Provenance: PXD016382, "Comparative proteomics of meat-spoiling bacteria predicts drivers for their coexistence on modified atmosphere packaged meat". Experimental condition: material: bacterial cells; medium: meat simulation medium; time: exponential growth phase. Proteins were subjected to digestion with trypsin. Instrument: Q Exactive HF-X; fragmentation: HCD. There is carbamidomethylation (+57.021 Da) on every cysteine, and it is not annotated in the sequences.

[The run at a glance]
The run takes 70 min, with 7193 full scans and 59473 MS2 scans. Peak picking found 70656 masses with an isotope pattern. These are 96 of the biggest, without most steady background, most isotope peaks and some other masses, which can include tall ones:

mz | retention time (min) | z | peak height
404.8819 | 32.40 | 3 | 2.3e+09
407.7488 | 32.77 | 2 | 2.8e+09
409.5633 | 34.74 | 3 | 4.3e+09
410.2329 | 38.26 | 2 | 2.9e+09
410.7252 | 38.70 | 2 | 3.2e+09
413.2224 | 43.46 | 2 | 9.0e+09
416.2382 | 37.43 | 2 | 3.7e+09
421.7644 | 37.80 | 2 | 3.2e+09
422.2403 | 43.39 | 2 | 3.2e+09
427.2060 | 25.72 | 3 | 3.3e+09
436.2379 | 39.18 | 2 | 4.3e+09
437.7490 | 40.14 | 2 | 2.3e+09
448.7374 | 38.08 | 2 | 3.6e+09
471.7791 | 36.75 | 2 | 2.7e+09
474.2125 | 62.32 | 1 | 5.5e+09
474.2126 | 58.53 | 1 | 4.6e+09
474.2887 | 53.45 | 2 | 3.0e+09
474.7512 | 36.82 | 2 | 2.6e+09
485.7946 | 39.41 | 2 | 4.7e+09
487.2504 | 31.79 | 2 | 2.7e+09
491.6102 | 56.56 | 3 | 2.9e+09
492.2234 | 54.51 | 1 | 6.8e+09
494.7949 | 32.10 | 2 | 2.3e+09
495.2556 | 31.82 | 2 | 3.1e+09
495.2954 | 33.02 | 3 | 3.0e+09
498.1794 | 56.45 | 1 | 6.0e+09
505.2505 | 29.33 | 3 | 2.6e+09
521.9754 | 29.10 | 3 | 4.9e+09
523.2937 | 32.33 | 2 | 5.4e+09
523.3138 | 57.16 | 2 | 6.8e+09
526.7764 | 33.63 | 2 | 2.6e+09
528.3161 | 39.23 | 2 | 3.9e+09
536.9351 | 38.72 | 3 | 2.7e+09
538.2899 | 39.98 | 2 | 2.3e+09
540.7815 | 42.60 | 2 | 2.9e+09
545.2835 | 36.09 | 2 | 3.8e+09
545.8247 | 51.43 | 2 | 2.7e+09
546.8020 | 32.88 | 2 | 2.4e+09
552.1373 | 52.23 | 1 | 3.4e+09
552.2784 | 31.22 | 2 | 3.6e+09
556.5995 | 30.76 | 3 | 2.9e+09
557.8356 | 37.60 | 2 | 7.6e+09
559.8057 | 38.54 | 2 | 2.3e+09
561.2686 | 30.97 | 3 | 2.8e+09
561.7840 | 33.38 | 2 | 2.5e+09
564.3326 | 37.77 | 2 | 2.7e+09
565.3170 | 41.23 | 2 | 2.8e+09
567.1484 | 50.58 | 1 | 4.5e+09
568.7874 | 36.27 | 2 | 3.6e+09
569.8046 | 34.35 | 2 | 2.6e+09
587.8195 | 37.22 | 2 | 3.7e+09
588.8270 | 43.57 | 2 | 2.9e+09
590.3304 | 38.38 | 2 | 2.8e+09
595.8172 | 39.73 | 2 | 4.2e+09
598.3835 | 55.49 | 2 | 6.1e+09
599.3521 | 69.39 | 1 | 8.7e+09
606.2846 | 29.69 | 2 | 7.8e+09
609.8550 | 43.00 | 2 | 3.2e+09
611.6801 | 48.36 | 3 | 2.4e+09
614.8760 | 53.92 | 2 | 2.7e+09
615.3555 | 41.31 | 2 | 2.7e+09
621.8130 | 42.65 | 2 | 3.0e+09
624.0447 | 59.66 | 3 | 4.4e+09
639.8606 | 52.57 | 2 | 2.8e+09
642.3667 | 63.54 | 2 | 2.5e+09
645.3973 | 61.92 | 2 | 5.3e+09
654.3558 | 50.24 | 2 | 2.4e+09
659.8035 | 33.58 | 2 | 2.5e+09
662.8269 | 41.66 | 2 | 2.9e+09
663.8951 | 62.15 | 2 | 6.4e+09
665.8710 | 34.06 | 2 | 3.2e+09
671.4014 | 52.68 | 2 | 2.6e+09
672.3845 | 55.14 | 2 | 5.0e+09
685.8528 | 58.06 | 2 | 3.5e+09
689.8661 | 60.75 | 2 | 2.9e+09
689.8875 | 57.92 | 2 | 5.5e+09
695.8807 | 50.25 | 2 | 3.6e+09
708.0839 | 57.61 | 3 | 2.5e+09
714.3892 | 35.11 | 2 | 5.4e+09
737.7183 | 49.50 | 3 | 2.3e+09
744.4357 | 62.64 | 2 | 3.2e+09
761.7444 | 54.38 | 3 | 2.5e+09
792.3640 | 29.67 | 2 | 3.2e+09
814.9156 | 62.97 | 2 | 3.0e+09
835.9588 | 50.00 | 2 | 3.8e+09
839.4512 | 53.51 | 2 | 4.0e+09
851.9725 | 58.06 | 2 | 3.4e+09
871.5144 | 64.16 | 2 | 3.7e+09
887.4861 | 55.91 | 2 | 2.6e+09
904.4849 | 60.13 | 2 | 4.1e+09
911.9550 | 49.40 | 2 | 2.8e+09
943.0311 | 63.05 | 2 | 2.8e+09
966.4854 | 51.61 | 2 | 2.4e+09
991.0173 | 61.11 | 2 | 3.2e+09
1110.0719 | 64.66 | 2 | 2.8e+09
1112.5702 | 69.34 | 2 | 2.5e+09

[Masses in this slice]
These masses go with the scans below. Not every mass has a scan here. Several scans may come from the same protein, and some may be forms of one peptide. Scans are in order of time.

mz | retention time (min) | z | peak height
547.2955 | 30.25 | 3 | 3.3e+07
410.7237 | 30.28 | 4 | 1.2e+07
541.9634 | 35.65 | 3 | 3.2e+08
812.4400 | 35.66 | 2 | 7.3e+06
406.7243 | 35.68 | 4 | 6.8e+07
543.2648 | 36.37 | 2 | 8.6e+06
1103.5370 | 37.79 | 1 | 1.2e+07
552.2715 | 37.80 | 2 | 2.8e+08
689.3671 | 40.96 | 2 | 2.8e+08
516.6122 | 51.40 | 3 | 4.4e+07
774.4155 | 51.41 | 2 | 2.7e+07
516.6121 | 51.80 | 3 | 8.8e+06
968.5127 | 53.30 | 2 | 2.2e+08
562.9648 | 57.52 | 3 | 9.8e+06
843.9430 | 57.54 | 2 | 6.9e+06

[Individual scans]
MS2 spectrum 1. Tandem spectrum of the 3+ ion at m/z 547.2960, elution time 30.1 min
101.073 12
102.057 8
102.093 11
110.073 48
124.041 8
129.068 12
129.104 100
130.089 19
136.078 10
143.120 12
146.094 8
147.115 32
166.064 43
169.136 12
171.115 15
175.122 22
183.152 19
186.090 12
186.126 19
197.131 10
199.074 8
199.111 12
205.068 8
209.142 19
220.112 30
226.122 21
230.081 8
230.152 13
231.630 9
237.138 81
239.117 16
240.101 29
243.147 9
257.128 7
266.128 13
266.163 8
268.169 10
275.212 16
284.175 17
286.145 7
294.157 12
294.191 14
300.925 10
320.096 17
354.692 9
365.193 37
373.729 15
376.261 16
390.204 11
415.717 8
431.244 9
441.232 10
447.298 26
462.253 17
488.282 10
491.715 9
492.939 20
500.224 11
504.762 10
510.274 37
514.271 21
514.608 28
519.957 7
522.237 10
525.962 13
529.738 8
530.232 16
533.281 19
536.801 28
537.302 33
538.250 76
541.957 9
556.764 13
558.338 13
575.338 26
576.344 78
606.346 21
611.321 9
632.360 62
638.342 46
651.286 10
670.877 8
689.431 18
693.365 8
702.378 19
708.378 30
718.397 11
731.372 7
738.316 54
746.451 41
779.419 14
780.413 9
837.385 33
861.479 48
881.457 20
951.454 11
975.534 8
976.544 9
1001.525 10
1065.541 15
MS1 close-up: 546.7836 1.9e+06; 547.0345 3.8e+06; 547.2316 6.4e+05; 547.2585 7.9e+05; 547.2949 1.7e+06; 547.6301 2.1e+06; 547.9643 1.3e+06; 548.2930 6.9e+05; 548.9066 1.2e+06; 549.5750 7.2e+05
Rank 1: VHGAPLGM(ox)DGIEATKK [secure]
Peak identities: y1 147.115 | y2 275.212 | y3 376.261 | y4 447.298 | y5 576.344 | y6 689.431 | y7 746.451 | y7++ 373.729 | y8 861.479 | y8++ 431.244 | y9++ 504.762 | y10 1065.541 | y12++ 638.342 | y14++ 702.378 | y15+++ 514.271 | b2 237.138 | b3 294.157 | b5 462.253 | b5++ 231.630 | b6 575.338 | b7 632.360 | b8++ 390.204 | b10 951.454 | y1-H2O 129.104 | y1-NH3 130.089 | y5-H2O 558.338 | y12-CH4SO++ 606.346 | y14-H2O++ 693.365 | a2 209.142 | a3 266.163 | p-CH4SO+++ 525.962 | GAP internal 226.122 | HGA internal 266.128 | PLG internal 268.169 | DGI internal 286.145 | GM(ox)D internal 320.096 | PLGM(ox)D internal 530.232 | immonium E 102.057 | immonium H 110.073 | y15+++ isotope 514.608

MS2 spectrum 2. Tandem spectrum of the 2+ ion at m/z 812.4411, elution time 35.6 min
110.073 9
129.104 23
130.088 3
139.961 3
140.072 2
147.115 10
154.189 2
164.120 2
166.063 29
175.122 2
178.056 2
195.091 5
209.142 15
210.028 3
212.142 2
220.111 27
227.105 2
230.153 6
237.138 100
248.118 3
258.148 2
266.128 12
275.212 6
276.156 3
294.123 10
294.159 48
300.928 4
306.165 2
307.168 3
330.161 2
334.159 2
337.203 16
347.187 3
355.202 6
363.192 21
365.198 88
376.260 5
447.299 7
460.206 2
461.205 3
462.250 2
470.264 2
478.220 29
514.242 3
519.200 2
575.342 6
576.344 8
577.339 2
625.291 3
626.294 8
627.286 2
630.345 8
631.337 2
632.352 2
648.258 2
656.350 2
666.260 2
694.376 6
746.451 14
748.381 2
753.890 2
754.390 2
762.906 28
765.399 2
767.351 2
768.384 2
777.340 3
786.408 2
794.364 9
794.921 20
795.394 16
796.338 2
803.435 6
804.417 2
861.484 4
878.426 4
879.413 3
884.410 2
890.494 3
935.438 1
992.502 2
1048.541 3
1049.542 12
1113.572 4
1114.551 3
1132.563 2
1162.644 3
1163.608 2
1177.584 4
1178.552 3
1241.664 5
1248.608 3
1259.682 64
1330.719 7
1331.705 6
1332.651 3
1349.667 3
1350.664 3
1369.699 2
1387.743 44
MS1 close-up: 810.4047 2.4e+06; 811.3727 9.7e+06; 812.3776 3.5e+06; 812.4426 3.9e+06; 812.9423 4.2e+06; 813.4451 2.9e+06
Relative to scan 1, this peptide measures about 16.00 Da lighter. The peaks in common include that scan's b7, y1, y2, y3, y4, y5, y7 and y8. Moved by the same mass, divided by the ion's charge: scan 1's y10 to 1049.542, y12++ to 630.345, y14++ to 694.376.
Rank 1: VHGAPLGMDGIEATKK [secure]
Peak identities: y1 147.115 | y2 275.212 | y3 376.260 | y4 447.299 | y5 576.344 | y7 746.451 | y8 861.484 | y10 1049.542 | y12 1259.682 | y12++ 630.345 | y13 1330.719 | y14 1387.743 | y14++ 694.376 | y15++ 762.906 | b2 237.138 | b3 294.159 | b4 365.198 | b5 462.250 | b6 575.342 | b7 632.352 | b9 878.426 | b11 1048.541 | b12 1177.584 | b13 1248.608 | b14 1349.667 | y1-H2O 129.104 | y1-NH3 130.088 | y12-H2O 1241.664 | y15-NH3++ 754.390 | b4-H2O 347.187 | a2 209.142 | a4 337.203 | p-H2O++ 803.435 | HG internal 195.091 | TK-H2O internal 212.142 | TK internal 230.153 | HGA internal 266.128 | PLGMD internal 514.242 | immonium H 110.073 | b14 isotope 1350.664

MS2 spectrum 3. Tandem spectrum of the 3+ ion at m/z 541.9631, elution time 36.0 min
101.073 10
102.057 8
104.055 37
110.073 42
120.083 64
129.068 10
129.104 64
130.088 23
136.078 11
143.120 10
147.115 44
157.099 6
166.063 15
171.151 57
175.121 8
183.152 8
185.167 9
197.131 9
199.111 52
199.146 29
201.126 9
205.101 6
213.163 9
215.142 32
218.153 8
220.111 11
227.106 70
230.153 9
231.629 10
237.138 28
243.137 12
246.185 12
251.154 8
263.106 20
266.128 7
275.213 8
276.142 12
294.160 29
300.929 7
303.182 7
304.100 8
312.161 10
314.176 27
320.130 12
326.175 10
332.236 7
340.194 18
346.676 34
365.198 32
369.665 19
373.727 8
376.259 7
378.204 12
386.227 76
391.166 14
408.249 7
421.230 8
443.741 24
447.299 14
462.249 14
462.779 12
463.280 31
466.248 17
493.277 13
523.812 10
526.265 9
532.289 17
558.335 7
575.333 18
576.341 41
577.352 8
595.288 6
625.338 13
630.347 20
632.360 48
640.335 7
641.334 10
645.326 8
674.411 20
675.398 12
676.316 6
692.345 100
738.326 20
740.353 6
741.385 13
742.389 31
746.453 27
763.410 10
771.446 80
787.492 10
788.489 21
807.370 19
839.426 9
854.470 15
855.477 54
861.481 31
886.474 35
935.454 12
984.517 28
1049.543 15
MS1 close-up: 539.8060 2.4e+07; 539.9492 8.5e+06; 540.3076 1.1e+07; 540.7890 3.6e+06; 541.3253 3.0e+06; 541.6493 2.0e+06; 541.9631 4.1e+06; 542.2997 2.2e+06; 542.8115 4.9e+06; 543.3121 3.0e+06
The same neutral mass as scan 2, in a different charge state and at about the same time. Shared peaks include scan 2's y2, y3, y4, y5, y7, y8, y10 and y12++.
Rank 1: VHGAPLGMDGIEATKK [secure]
Peak identities: y1 147.115 | y2 275.213 | y3 376.259 | y4 447.299 | y5 576.341 | y7 746.453 | y7++ 373.727 | y8 861.481 | y10 1049.543 | y12++ 630.347 | b2 237.138 | b3 294.160 | b4 365.198 | b5 462.249 | b5++ 231.629 | b6 575.333 | b7 632.360 | b8 763.410 | b10 935.454 | y1-H2O 129.104 | y1-NH3 130.088 | y5-H2O 558.335 | HGA internal 266.128 | GMD internal 304.100 | IEA internal 314.176 | immonium E 102.057 | immonium M 104.055 | immonium H 110.073

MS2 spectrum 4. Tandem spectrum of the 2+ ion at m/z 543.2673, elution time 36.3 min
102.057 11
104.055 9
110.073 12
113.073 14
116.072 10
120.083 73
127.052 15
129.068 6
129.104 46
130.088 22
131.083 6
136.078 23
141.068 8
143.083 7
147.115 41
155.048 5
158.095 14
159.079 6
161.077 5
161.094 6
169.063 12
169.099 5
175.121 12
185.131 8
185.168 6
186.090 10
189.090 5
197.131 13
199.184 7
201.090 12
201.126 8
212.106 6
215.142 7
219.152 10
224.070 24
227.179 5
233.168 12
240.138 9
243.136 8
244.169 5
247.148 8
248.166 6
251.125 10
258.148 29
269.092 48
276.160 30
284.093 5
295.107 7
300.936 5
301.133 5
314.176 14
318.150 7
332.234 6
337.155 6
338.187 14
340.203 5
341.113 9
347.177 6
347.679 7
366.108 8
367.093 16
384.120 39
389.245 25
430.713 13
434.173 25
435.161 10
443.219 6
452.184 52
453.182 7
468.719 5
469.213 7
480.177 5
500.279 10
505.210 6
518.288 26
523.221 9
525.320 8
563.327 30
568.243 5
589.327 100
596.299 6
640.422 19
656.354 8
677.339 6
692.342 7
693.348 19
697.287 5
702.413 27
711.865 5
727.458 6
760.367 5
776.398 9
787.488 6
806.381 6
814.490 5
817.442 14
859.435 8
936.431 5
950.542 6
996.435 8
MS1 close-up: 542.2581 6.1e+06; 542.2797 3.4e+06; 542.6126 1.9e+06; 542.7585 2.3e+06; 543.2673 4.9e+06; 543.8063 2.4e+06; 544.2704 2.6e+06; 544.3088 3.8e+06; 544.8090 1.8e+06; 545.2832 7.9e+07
Rank 1: D(-h2o)GNDLAEIEK [probable]
Peak identities: y1 147.115 | y2 276.160 | y3 389.245 | y4 518.288 | y5 589.327 | y6 702.413 | y7 817.442 | b2 155.048 | b3 269.092 | b4 384.120 | b6 568.243 | b7 697.287 | y1-H2O 129.104 | y1-NH3 130.088 | y2-H2O 258.148 | y4-H2O 500.279 | b4-H2O 366.108 | b4-NH3 367.093 | b5-NH3 480.177 | a2 127.052 | LAE internal 314.176 | AEIE internal 443.219 | immonium E 102.057

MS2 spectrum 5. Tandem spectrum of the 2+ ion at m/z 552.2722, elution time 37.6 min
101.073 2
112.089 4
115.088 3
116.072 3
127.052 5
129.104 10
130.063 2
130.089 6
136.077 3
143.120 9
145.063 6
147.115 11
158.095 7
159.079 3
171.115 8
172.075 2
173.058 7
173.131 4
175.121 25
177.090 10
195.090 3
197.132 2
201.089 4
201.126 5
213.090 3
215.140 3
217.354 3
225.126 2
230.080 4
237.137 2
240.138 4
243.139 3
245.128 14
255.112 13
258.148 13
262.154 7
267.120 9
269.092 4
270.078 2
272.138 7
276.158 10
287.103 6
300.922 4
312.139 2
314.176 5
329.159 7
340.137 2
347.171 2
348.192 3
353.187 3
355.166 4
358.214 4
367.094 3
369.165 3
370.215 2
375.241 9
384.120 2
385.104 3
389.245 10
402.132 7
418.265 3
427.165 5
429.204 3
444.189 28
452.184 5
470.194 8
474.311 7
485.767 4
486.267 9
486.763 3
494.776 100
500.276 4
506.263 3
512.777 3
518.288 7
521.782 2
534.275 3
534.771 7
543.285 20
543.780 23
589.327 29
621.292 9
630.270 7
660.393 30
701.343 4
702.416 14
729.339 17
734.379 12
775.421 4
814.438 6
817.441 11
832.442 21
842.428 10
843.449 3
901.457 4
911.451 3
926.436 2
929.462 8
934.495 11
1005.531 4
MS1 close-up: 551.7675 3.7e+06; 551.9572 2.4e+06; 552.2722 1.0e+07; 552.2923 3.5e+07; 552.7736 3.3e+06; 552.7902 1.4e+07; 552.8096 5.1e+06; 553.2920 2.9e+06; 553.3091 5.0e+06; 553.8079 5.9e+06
Compared with scan 4, the neutral mass is about 18.01 Da heavier. Shared peaks include scan 4's y1, y2, y3, y4, y5, y6 and y7. Moved by the same mass: that scan's b2 to 173.058, b3 to 287.103, b4 to 402.132.
Rank 1: DGNDLAEIEK [secure]
Peak identities: y1 147.115 | y2 276.158 | y3 389.245 | y4 518.288 | y5 589.327 | y6 702.416 | y7 817.441 | b2 173.058 | b3 287.103 | b4 402.132 | y1-H2O 129.104 | y1-NH3 130.089 | y2-H2O 258.148 | y4-H2O 500.276 | b3-H2O 269.092 | b3-NH3 270.078 | b4-H2O 384.120 | b4-NH3 385.104 | a2 145.063

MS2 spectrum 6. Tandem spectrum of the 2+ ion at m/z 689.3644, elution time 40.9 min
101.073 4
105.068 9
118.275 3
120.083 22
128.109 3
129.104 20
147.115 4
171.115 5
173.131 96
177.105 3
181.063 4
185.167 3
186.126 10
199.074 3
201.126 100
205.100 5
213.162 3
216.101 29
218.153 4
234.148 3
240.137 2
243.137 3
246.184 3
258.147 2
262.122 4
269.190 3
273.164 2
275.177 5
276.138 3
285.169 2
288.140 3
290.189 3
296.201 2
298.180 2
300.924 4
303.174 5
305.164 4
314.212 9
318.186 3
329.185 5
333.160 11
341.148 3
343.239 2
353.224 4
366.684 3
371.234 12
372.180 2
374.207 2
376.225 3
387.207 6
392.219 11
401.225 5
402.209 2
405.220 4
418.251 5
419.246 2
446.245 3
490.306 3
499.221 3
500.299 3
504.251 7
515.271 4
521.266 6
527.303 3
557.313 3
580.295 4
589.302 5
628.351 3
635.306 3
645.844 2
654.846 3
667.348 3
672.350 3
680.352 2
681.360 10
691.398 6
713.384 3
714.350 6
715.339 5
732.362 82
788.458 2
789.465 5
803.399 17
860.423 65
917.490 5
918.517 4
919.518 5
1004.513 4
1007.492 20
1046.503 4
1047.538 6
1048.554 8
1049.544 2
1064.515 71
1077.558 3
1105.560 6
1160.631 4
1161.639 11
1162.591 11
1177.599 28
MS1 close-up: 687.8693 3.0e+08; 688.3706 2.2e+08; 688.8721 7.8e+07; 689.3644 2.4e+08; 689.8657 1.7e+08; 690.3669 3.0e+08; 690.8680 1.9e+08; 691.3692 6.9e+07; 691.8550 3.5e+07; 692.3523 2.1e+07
Rank 1: TVIGFGAPNEGTSK [secure]
Peak identities: y1 147.115 | y2 234.148 | y4 392.219 | y5 521.266 | y6 635.306 | y7 732.362 | y7++ 366.684 | y8 803.399 | y9 860.423 | y10 1007.492 | y10++ 504.251 | y11 1064.515 | y12 1177.599 | y12++ 589.302 | b2 201.126 | b3 314.212 | b4 371.234 | y1-H2O 129.104 | y4-H2O 374.207 | y7-H2O 714.350 | y7-NH3 715.339 | y11-H2O 1046.503 | y12-H2O++ 580.295 | b3-H2O 296.201 | b4-H2O 353.224 | b6-H2O 557.313 | b7-H2O 628.351 | a2 173.131 | a4 343.239 | p-H2O++ 680.352 | IG internal 171.115 | GF-CO internal 177.105 | VI-CO internal 185.167 | GF internal 205.100 | VI internal 213.162 | GFG internal 262.122 | FGA internal 276.138 | IGF internal 318.186 | GFGA internal 333.160 | PNE internal 341.148 | PNEGT internal 499.221 | immonium F 120.083

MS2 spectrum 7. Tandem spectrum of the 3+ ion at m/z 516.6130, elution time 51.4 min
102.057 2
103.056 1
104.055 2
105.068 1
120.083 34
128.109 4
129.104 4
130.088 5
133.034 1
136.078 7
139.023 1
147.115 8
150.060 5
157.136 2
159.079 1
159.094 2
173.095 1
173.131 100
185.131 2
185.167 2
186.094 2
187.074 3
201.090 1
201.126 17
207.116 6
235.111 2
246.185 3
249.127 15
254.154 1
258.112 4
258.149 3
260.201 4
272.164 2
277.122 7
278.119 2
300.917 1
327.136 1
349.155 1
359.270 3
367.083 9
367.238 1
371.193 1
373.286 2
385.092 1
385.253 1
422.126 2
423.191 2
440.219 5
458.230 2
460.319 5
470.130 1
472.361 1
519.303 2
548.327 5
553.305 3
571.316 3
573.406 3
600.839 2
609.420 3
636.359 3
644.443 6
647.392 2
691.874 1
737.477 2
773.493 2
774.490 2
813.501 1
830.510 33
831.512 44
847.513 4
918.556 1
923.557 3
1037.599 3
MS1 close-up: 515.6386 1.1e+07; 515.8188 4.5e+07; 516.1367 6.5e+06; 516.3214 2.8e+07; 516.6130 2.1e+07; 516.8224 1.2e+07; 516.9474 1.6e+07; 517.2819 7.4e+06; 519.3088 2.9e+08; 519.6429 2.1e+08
Rank 1: FEAYNWQHILVK [secure]
Peak identities: y1 147.115 | y2 246.185 | y3 359.270 | y4 472.361 | y5 609.420 | y6 737.477 | y7 923.557 | y8 1037.599 | y8++ 519.303 | y9++ 600.839 | y10++ 636.359 | b2 277.122 | y1-H2O 129.104 | y1-NH3 130.088 | y11-H2O++ 691.874 | a2 249.127 | AYN internal 349.155 | immonium E 102.057 | immonium F 120.083 | immonium Y 136.078 | immonium W 159.094
Probable second peptide in the scan: SIGEAISILK/2 at m/z 515.82, with b2 201.126 | b3 258.149 | y2 260.201 | y3 373.286 | b5 458.230 | y4 460.319 | b6 571.316 | y5 573.406 | y6 644.443 | y7 773.493 | y8 830.510

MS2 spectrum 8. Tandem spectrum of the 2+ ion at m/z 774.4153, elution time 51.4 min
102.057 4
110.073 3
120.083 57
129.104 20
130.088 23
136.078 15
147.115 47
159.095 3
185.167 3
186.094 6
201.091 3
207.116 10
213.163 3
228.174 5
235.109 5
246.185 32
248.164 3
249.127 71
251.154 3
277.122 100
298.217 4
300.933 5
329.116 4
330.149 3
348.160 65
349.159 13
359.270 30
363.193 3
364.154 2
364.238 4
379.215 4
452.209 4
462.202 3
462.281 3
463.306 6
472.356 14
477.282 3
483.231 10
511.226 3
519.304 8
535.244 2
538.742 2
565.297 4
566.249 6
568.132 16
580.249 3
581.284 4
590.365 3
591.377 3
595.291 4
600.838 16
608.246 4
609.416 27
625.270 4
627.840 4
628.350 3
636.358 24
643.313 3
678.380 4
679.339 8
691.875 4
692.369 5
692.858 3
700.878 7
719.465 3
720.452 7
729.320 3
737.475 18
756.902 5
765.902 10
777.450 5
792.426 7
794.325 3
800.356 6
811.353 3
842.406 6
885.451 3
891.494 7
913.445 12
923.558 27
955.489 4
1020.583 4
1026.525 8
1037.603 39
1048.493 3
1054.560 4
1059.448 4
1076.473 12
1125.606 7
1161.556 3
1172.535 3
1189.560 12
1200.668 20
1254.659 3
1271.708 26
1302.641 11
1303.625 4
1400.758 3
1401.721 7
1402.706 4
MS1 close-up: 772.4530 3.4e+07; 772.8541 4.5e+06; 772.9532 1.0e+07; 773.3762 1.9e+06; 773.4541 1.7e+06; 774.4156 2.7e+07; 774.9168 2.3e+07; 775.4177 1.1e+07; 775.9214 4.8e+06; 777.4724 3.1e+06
Same neutral mass as scan 7, in a different charge state and at about the same time. Recurring here: that scan's y4, y5, y6, y7, y8, y8++, y9++ and y10++.
Rank 1: FEAYNWQHILVK [secure]
Peak identities: y1 147.115 | y2 246.185 | y3 359.270 | y4 472.356 | y5 609.416 | y6 737.475 | y7 923.558 | y7++ 462.281 | y8 1037.603 | y8++ 519.304 | y9 1200.668 | y9++ 600.838 | y10 1271.708 | y10++ 636.358 | y11 1400.758 | y11++ 700.878 | b2 277.122 | b3 348.160 | b4 511.226 | b5 625.270 | b6 811.353 | b8 1076.473 | b8++ 538.742 | b9 1189.560 | b10 1302.641 | b11 1401.721 | y1-H2O 129.104 | y1-NH3 130.088 | y2-H2O 228.174 | y6-NH3 720.452 | y8-NH3 1020.583 | y10-NH3++ 627.840 | y11-H2O++ 691.875 | y11-NH3++ 692.369 | b3-H2O 330.149 | b5-NH3 608.246 | b6-NH3 794.325 | b8-NH3 1059.448 | b9-NH3 1172.535 | b10-NH3++ 643.313 | a2 249.127 | a4 483.231 | a9 1161.556 | p-NH3++ 765.902 | LV-CO internal 185.167 | EA internal 201.091 | AY-CO internal 207.116 | LV internal 213.163 | AY internal 235.109 | HI internal 251.154 | EAY internal 364.154 | HIL internal 364.238 | QHI internal 379.215 | WQH internal 452.209 | HILV internal 463.306 | WQHI internal 565.297 | immonium E 102.057 | immonium H 110.073 | immonium F 120.083 | immonium Y 136.078 | immonium W 159.095

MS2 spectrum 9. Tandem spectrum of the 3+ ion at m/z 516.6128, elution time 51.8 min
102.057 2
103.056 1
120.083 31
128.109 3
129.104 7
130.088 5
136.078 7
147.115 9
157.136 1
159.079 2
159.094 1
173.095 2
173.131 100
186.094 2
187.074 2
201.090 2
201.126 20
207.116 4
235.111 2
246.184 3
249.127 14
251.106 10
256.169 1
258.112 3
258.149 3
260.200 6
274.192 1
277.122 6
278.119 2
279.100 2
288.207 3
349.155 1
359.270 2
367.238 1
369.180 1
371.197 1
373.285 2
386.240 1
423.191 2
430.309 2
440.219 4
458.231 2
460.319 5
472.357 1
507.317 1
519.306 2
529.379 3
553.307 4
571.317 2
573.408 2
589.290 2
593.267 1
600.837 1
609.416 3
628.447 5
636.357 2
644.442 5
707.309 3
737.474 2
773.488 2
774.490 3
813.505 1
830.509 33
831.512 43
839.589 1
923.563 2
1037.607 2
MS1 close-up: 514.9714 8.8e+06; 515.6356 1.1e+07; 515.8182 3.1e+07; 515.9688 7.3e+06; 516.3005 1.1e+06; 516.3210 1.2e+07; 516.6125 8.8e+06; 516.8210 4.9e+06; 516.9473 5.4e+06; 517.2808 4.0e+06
Same neutral mass as scan 8, at another charge and at about the same time. Shared peaks include that scan's y4, y5, y6, y7, y8, y8++, y9++ and y10++.
Rank 1: FEAYNWQHILVK [secure]
Peak identities: y1 147.115 | y2 246.184 | y3 359.270 | y4 472.357 | y5 609.416 | y6 737.474 | y7 923.563 | y8 1037.607 | y8++ 519.306 | y9++ 600.837 | y10++ 636.357 | b2 277.122 | y1-H2O 129.104 | y1-NH3 130.088 | a2 249.127 | AYN internal 349.155 | immonium E 102.057 | immonium F 120.083 | immonium Y 136.078 | immonium W 159.094
Probable second peptide in the scan: SIGEAISILK/2 at m/z 515.82, with b2 201.126 | b3 258.149 | y2 260.200 | y3 373.285 | b5 458.231 | y4 460.319 | b6 571.317 | y5 573.408 | y6 644.442 | y7 773.488 | y8 830.509

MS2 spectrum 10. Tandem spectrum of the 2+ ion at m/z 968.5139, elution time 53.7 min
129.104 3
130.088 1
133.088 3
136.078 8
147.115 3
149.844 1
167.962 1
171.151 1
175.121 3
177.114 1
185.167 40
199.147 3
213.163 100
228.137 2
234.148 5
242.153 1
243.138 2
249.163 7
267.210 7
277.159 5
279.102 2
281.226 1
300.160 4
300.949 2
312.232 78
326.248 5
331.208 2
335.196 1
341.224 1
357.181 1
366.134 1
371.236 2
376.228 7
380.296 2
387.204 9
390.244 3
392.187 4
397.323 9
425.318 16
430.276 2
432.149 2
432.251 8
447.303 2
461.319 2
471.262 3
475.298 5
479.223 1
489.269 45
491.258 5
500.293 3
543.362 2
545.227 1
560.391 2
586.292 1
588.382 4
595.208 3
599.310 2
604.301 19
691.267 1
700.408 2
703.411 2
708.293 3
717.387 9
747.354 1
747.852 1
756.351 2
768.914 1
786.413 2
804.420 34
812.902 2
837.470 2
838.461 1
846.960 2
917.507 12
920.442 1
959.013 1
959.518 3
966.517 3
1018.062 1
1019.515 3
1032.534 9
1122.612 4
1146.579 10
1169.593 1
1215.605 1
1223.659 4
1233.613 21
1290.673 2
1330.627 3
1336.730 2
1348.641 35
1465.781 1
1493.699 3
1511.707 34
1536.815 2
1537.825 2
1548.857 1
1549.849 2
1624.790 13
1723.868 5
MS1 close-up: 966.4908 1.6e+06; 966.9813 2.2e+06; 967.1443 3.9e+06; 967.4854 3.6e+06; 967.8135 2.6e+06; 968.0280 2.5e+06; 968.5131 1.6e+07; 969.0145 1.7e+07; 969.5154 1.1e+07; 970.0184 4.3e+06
Rank 1: LVVLYDSNDISLDGPTSK [secure]
Peak identities: y1 147.115 | y2 234.148 | y3 335.196 | y4 432.251 | y5 489.269 | y6 604.301 | y7 717.387 | y8 804.420 | y9 917.507 | y10 1032.534 | y11 1146.579 | y12 1233.613 | y13 1348.641 | y14 1511.707 | y14++ 756.351 | y15 1624.790 | y15++ 812.902 | y16 1723.868 | b2 213.163 | b3 312.232 | b4 425.318 | b5 588.382 | b6 703.411 | b9 1019.515 | y1-H2O 129.104 | y1-NH3 130.088 | y5-H2O 471.262 | y6-H2O 586.292 | y8-H2O 786.413 | y12-H2O 1215.605 | y13-H2O 1330.627 | y14-H2O 1493.699 | y14-H2O++ 747.354 | a2 185.167 | a4 397.323 | a5 560.391 | VV-CO internal 171.151 | VV internal 199.147 | LY-CO internal 249.163 | LY internal 277.159 | YD internal 279.102 | YDS internal 366.134 | VLY internal 376.228 | LYD internal 392.187 | VVLY internal 475.298 | LYDS internal 479.223 | VLYD internal 491.258 | immonium Y 136.078 | y14-H2O++ isotope 747.852

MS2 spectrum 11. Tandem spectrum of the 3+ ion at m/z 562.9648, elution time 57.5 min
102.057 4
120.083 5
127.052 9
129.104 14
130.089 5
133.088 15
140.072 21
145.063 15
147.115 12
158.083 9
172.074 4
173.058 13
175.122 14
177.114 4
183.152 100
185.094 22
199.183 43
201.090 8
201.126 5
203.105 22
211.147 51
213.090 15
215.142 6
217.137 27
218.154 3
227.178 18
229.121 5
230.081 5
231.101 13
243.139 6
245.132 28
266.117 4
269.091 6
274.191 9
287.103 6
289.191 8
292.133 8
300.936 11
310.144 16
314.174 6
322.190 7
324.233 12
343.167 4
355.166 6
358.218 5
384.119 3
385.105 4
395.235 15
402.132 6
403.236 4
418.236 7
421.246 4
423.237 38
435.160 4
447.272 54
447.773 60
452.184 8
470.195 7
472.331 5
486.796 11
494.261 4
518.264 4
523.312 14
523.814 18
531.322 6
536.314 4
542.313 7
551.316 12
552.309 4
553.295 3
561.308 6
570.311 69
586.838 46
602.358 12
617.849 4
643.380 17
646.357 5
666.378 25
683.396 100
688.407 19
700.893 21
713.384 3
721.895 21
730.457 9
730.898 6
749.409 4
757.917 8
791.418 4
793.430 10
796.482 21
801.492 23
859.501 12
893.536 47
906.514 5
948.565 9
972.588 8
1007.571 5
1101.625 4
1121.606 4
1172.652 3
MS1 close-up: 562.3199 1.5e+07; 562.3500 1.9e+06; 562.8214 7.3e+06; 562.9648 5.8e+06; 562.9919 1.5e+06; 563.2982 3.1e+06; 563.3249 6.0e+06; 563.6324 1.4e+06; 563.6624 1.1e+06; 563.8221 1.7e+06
Compared with scan 5, the neutral mass is about 583.34 Da heavier. Recurring here: that scan's b2, b3, b4 and y1. Moved by the same mass: scan 5's y2 to 859.501 (y8 here), y3 to 972.588 (y9 here), y4 to 1101.625 (y10 here).
Rank 1: DGNDLAEIEKAIEAAK [secure]
Peak identities: y1 147.115 | y2 218.154 | y3 289.191 | y4 418.236 | y5 531.322 | y6 602.358 | y7 730.457 | y8 859.501 | y9 972.588 | y9++ 486.796 | y10 1101.625 | y10++ 551.316 | y11++ 586.838 | y12++ 643.380 | y13++ 700.893 | y14++ 757.917 | b2 173.058 | b3 287.103 | b4 402.132 | y1-H2O 129.104 | y1-NH3 130.089 | y2-NH3 201.126 | y8-H2O++ 421.246 | y10-H2O++ 542.313 | y14-NH3++ 749.409 | b3-H2O 269.091 | b4-H2O 384.119 | b4-NH3 385.105 | a2 145.063 | immonium E 102.057
Probable second peptide in the scan: LIEPLNTLFKDEVR/3 at m/z 562.99, with y1 175.122 | b2 227.178 | y2 274.191 | y3 403.236 | y4 518.264 | y5 646.357 | y6 793.430 | y7 906.514 | y8 1007.571 | y9 1121.606

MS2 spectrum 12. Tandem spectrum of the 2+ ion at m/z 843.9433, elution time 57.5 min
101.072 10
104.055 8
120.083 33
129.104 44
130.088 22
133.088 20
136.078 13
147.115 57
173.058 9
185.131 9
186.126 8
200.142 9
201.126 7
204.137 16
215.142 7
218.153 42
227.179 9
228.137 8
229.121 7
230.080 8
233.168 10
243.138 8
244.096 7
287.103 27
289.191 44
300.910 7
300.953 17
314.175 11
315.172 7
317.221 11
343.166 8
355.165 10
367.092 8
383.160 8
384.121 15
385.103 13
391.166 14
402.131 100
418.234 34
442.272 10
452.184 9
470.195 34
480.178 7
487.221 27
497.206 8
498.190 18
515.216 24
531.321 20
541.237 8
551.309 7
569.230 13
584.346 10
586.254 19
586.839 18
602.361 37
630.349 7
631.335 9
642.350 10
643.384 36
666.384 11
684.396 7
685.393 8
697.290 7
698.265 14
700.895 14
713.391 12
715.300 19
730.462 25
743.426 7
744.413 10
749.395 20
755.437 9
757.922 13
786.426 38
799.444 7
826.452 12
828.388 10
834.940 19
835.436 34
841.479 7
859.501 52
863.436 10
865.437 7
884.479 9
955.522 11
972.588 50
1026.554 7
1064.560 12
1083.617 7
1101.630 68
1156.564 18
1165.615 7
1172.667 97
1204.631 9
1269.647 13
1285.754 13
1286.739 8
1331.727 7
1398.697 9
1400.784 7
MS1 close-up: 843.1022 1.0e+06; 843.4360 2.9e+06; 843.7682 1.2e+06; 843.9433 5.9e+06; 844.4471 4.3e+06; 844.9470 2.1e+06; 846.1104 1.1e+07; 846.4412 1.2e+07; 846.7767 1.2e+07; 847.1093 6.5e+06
Same neutral mass as scan 11, at another charge and at about the same time. Shared peaks include scan 11's y7, y8, y9, y10, y11++, y12++, y13++ and y14++.
Rank 1: DGNDLAEIEKAIEAAK [secure]
Peak identities: y1 147.115 | y2 218.153 | y3 289.191 | y4 418.234 | y5 531.321 | y6 602.361 | y7 730.462 | y8 859.501 | y9 972.588 | y10 1101.630 | y11 1172.667 | y11++ 586.839 | y12 1285.754 | y12++ 643.384 | y13 1400.784 | y13++ 700.895 | y14++ 757.922 | y15++ 786.426 | b2 173.058 | b3 287.103 | b4 402.131 | b5 515.216 | b6 586.254 | b7 715.300 | b8 828.388 | b11 1156.564 | b12 1269.647 | b13 1398.697 | y1-H2O 129.104 | y1-NH3 130.088 | y2-H2O 200.142 | y2-NH3 201.126 | y6-H2O 584.346 | y10-H2O 1083.617 | b4-H2O 384.121 | b4-NH3 385.103 | b5-H2O 497.206 | b5-NH3 498.190 | b6-NH3 569.230 | b7-H2O 697.290 | a5 487.221 | p-H2O++ 834.940 | p-NH3++ 835.436 | LA internal 185.131 | EI-CO internal 215.142 | DL internal 229.121 | ND internal 230.080 | EI internal 243.138 | LAE internal 314.175 | NDL internal 343.166 | IEKA internal 442.272
Probable second peptide in the scan: GKEIAMIFQDPMTSLNPTM(ox)SIGK/3 at m/z 842.43, with b2 186.126 | y2 204.137 | b3 315.172 | y3 317.221 | b7 743.426 | y7 749.395 | y8 863.436

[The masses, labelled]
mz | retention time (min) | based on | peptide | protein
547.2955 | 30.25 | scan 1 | VHGAPLGM(ox)DGIEATKK | tkt
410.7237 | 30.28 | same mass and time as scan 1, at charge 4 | VHGAPLGM(ox)DGIEATKK | tkt
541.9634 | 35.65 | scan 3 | VHGAPLGMDGIEATKK | tkt
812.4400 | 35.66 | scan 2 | VHGAPLGMDGIEATKK | tkt
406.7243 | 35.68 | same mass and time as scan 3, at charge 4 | VHGAPLGMDGIEATKK | tkt
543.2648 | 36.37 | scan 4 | D(-h2o)GNDLAEIEK | tkt
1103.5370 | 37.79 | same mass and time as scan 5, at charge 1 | DGNDLAEIEK | tkt
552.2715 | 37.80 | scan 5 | DGNDLAEIEK | tkt
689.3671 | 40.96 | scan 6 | TVIGFGAPNEGTSK | tkt
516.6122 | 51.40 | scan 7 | FEAYNWQHILVK | tkt
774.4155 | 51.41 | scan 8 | FEAYNWQHILVK | tkt
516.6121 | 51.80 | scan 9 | FEAYNWQHILVK | tkt
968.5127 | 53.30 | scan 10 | LVVLYDSNDISLDGPTSK | tkt
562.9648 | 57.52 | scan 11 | DGNDLAEIEKAIEAAK | tkt
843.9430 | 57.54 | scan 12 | DGNDLAEIEKAIEAAK | tkt

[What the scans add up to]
- Scans 1, 2, 3, 4, 5, 6, 7, 8, 9, 10, 11 and 12: 6 peptides of Transketolase (tkt, A0AAW8R8E8). These scans cover residues 180-197, 207-234 and 247-276 of its 663 residues.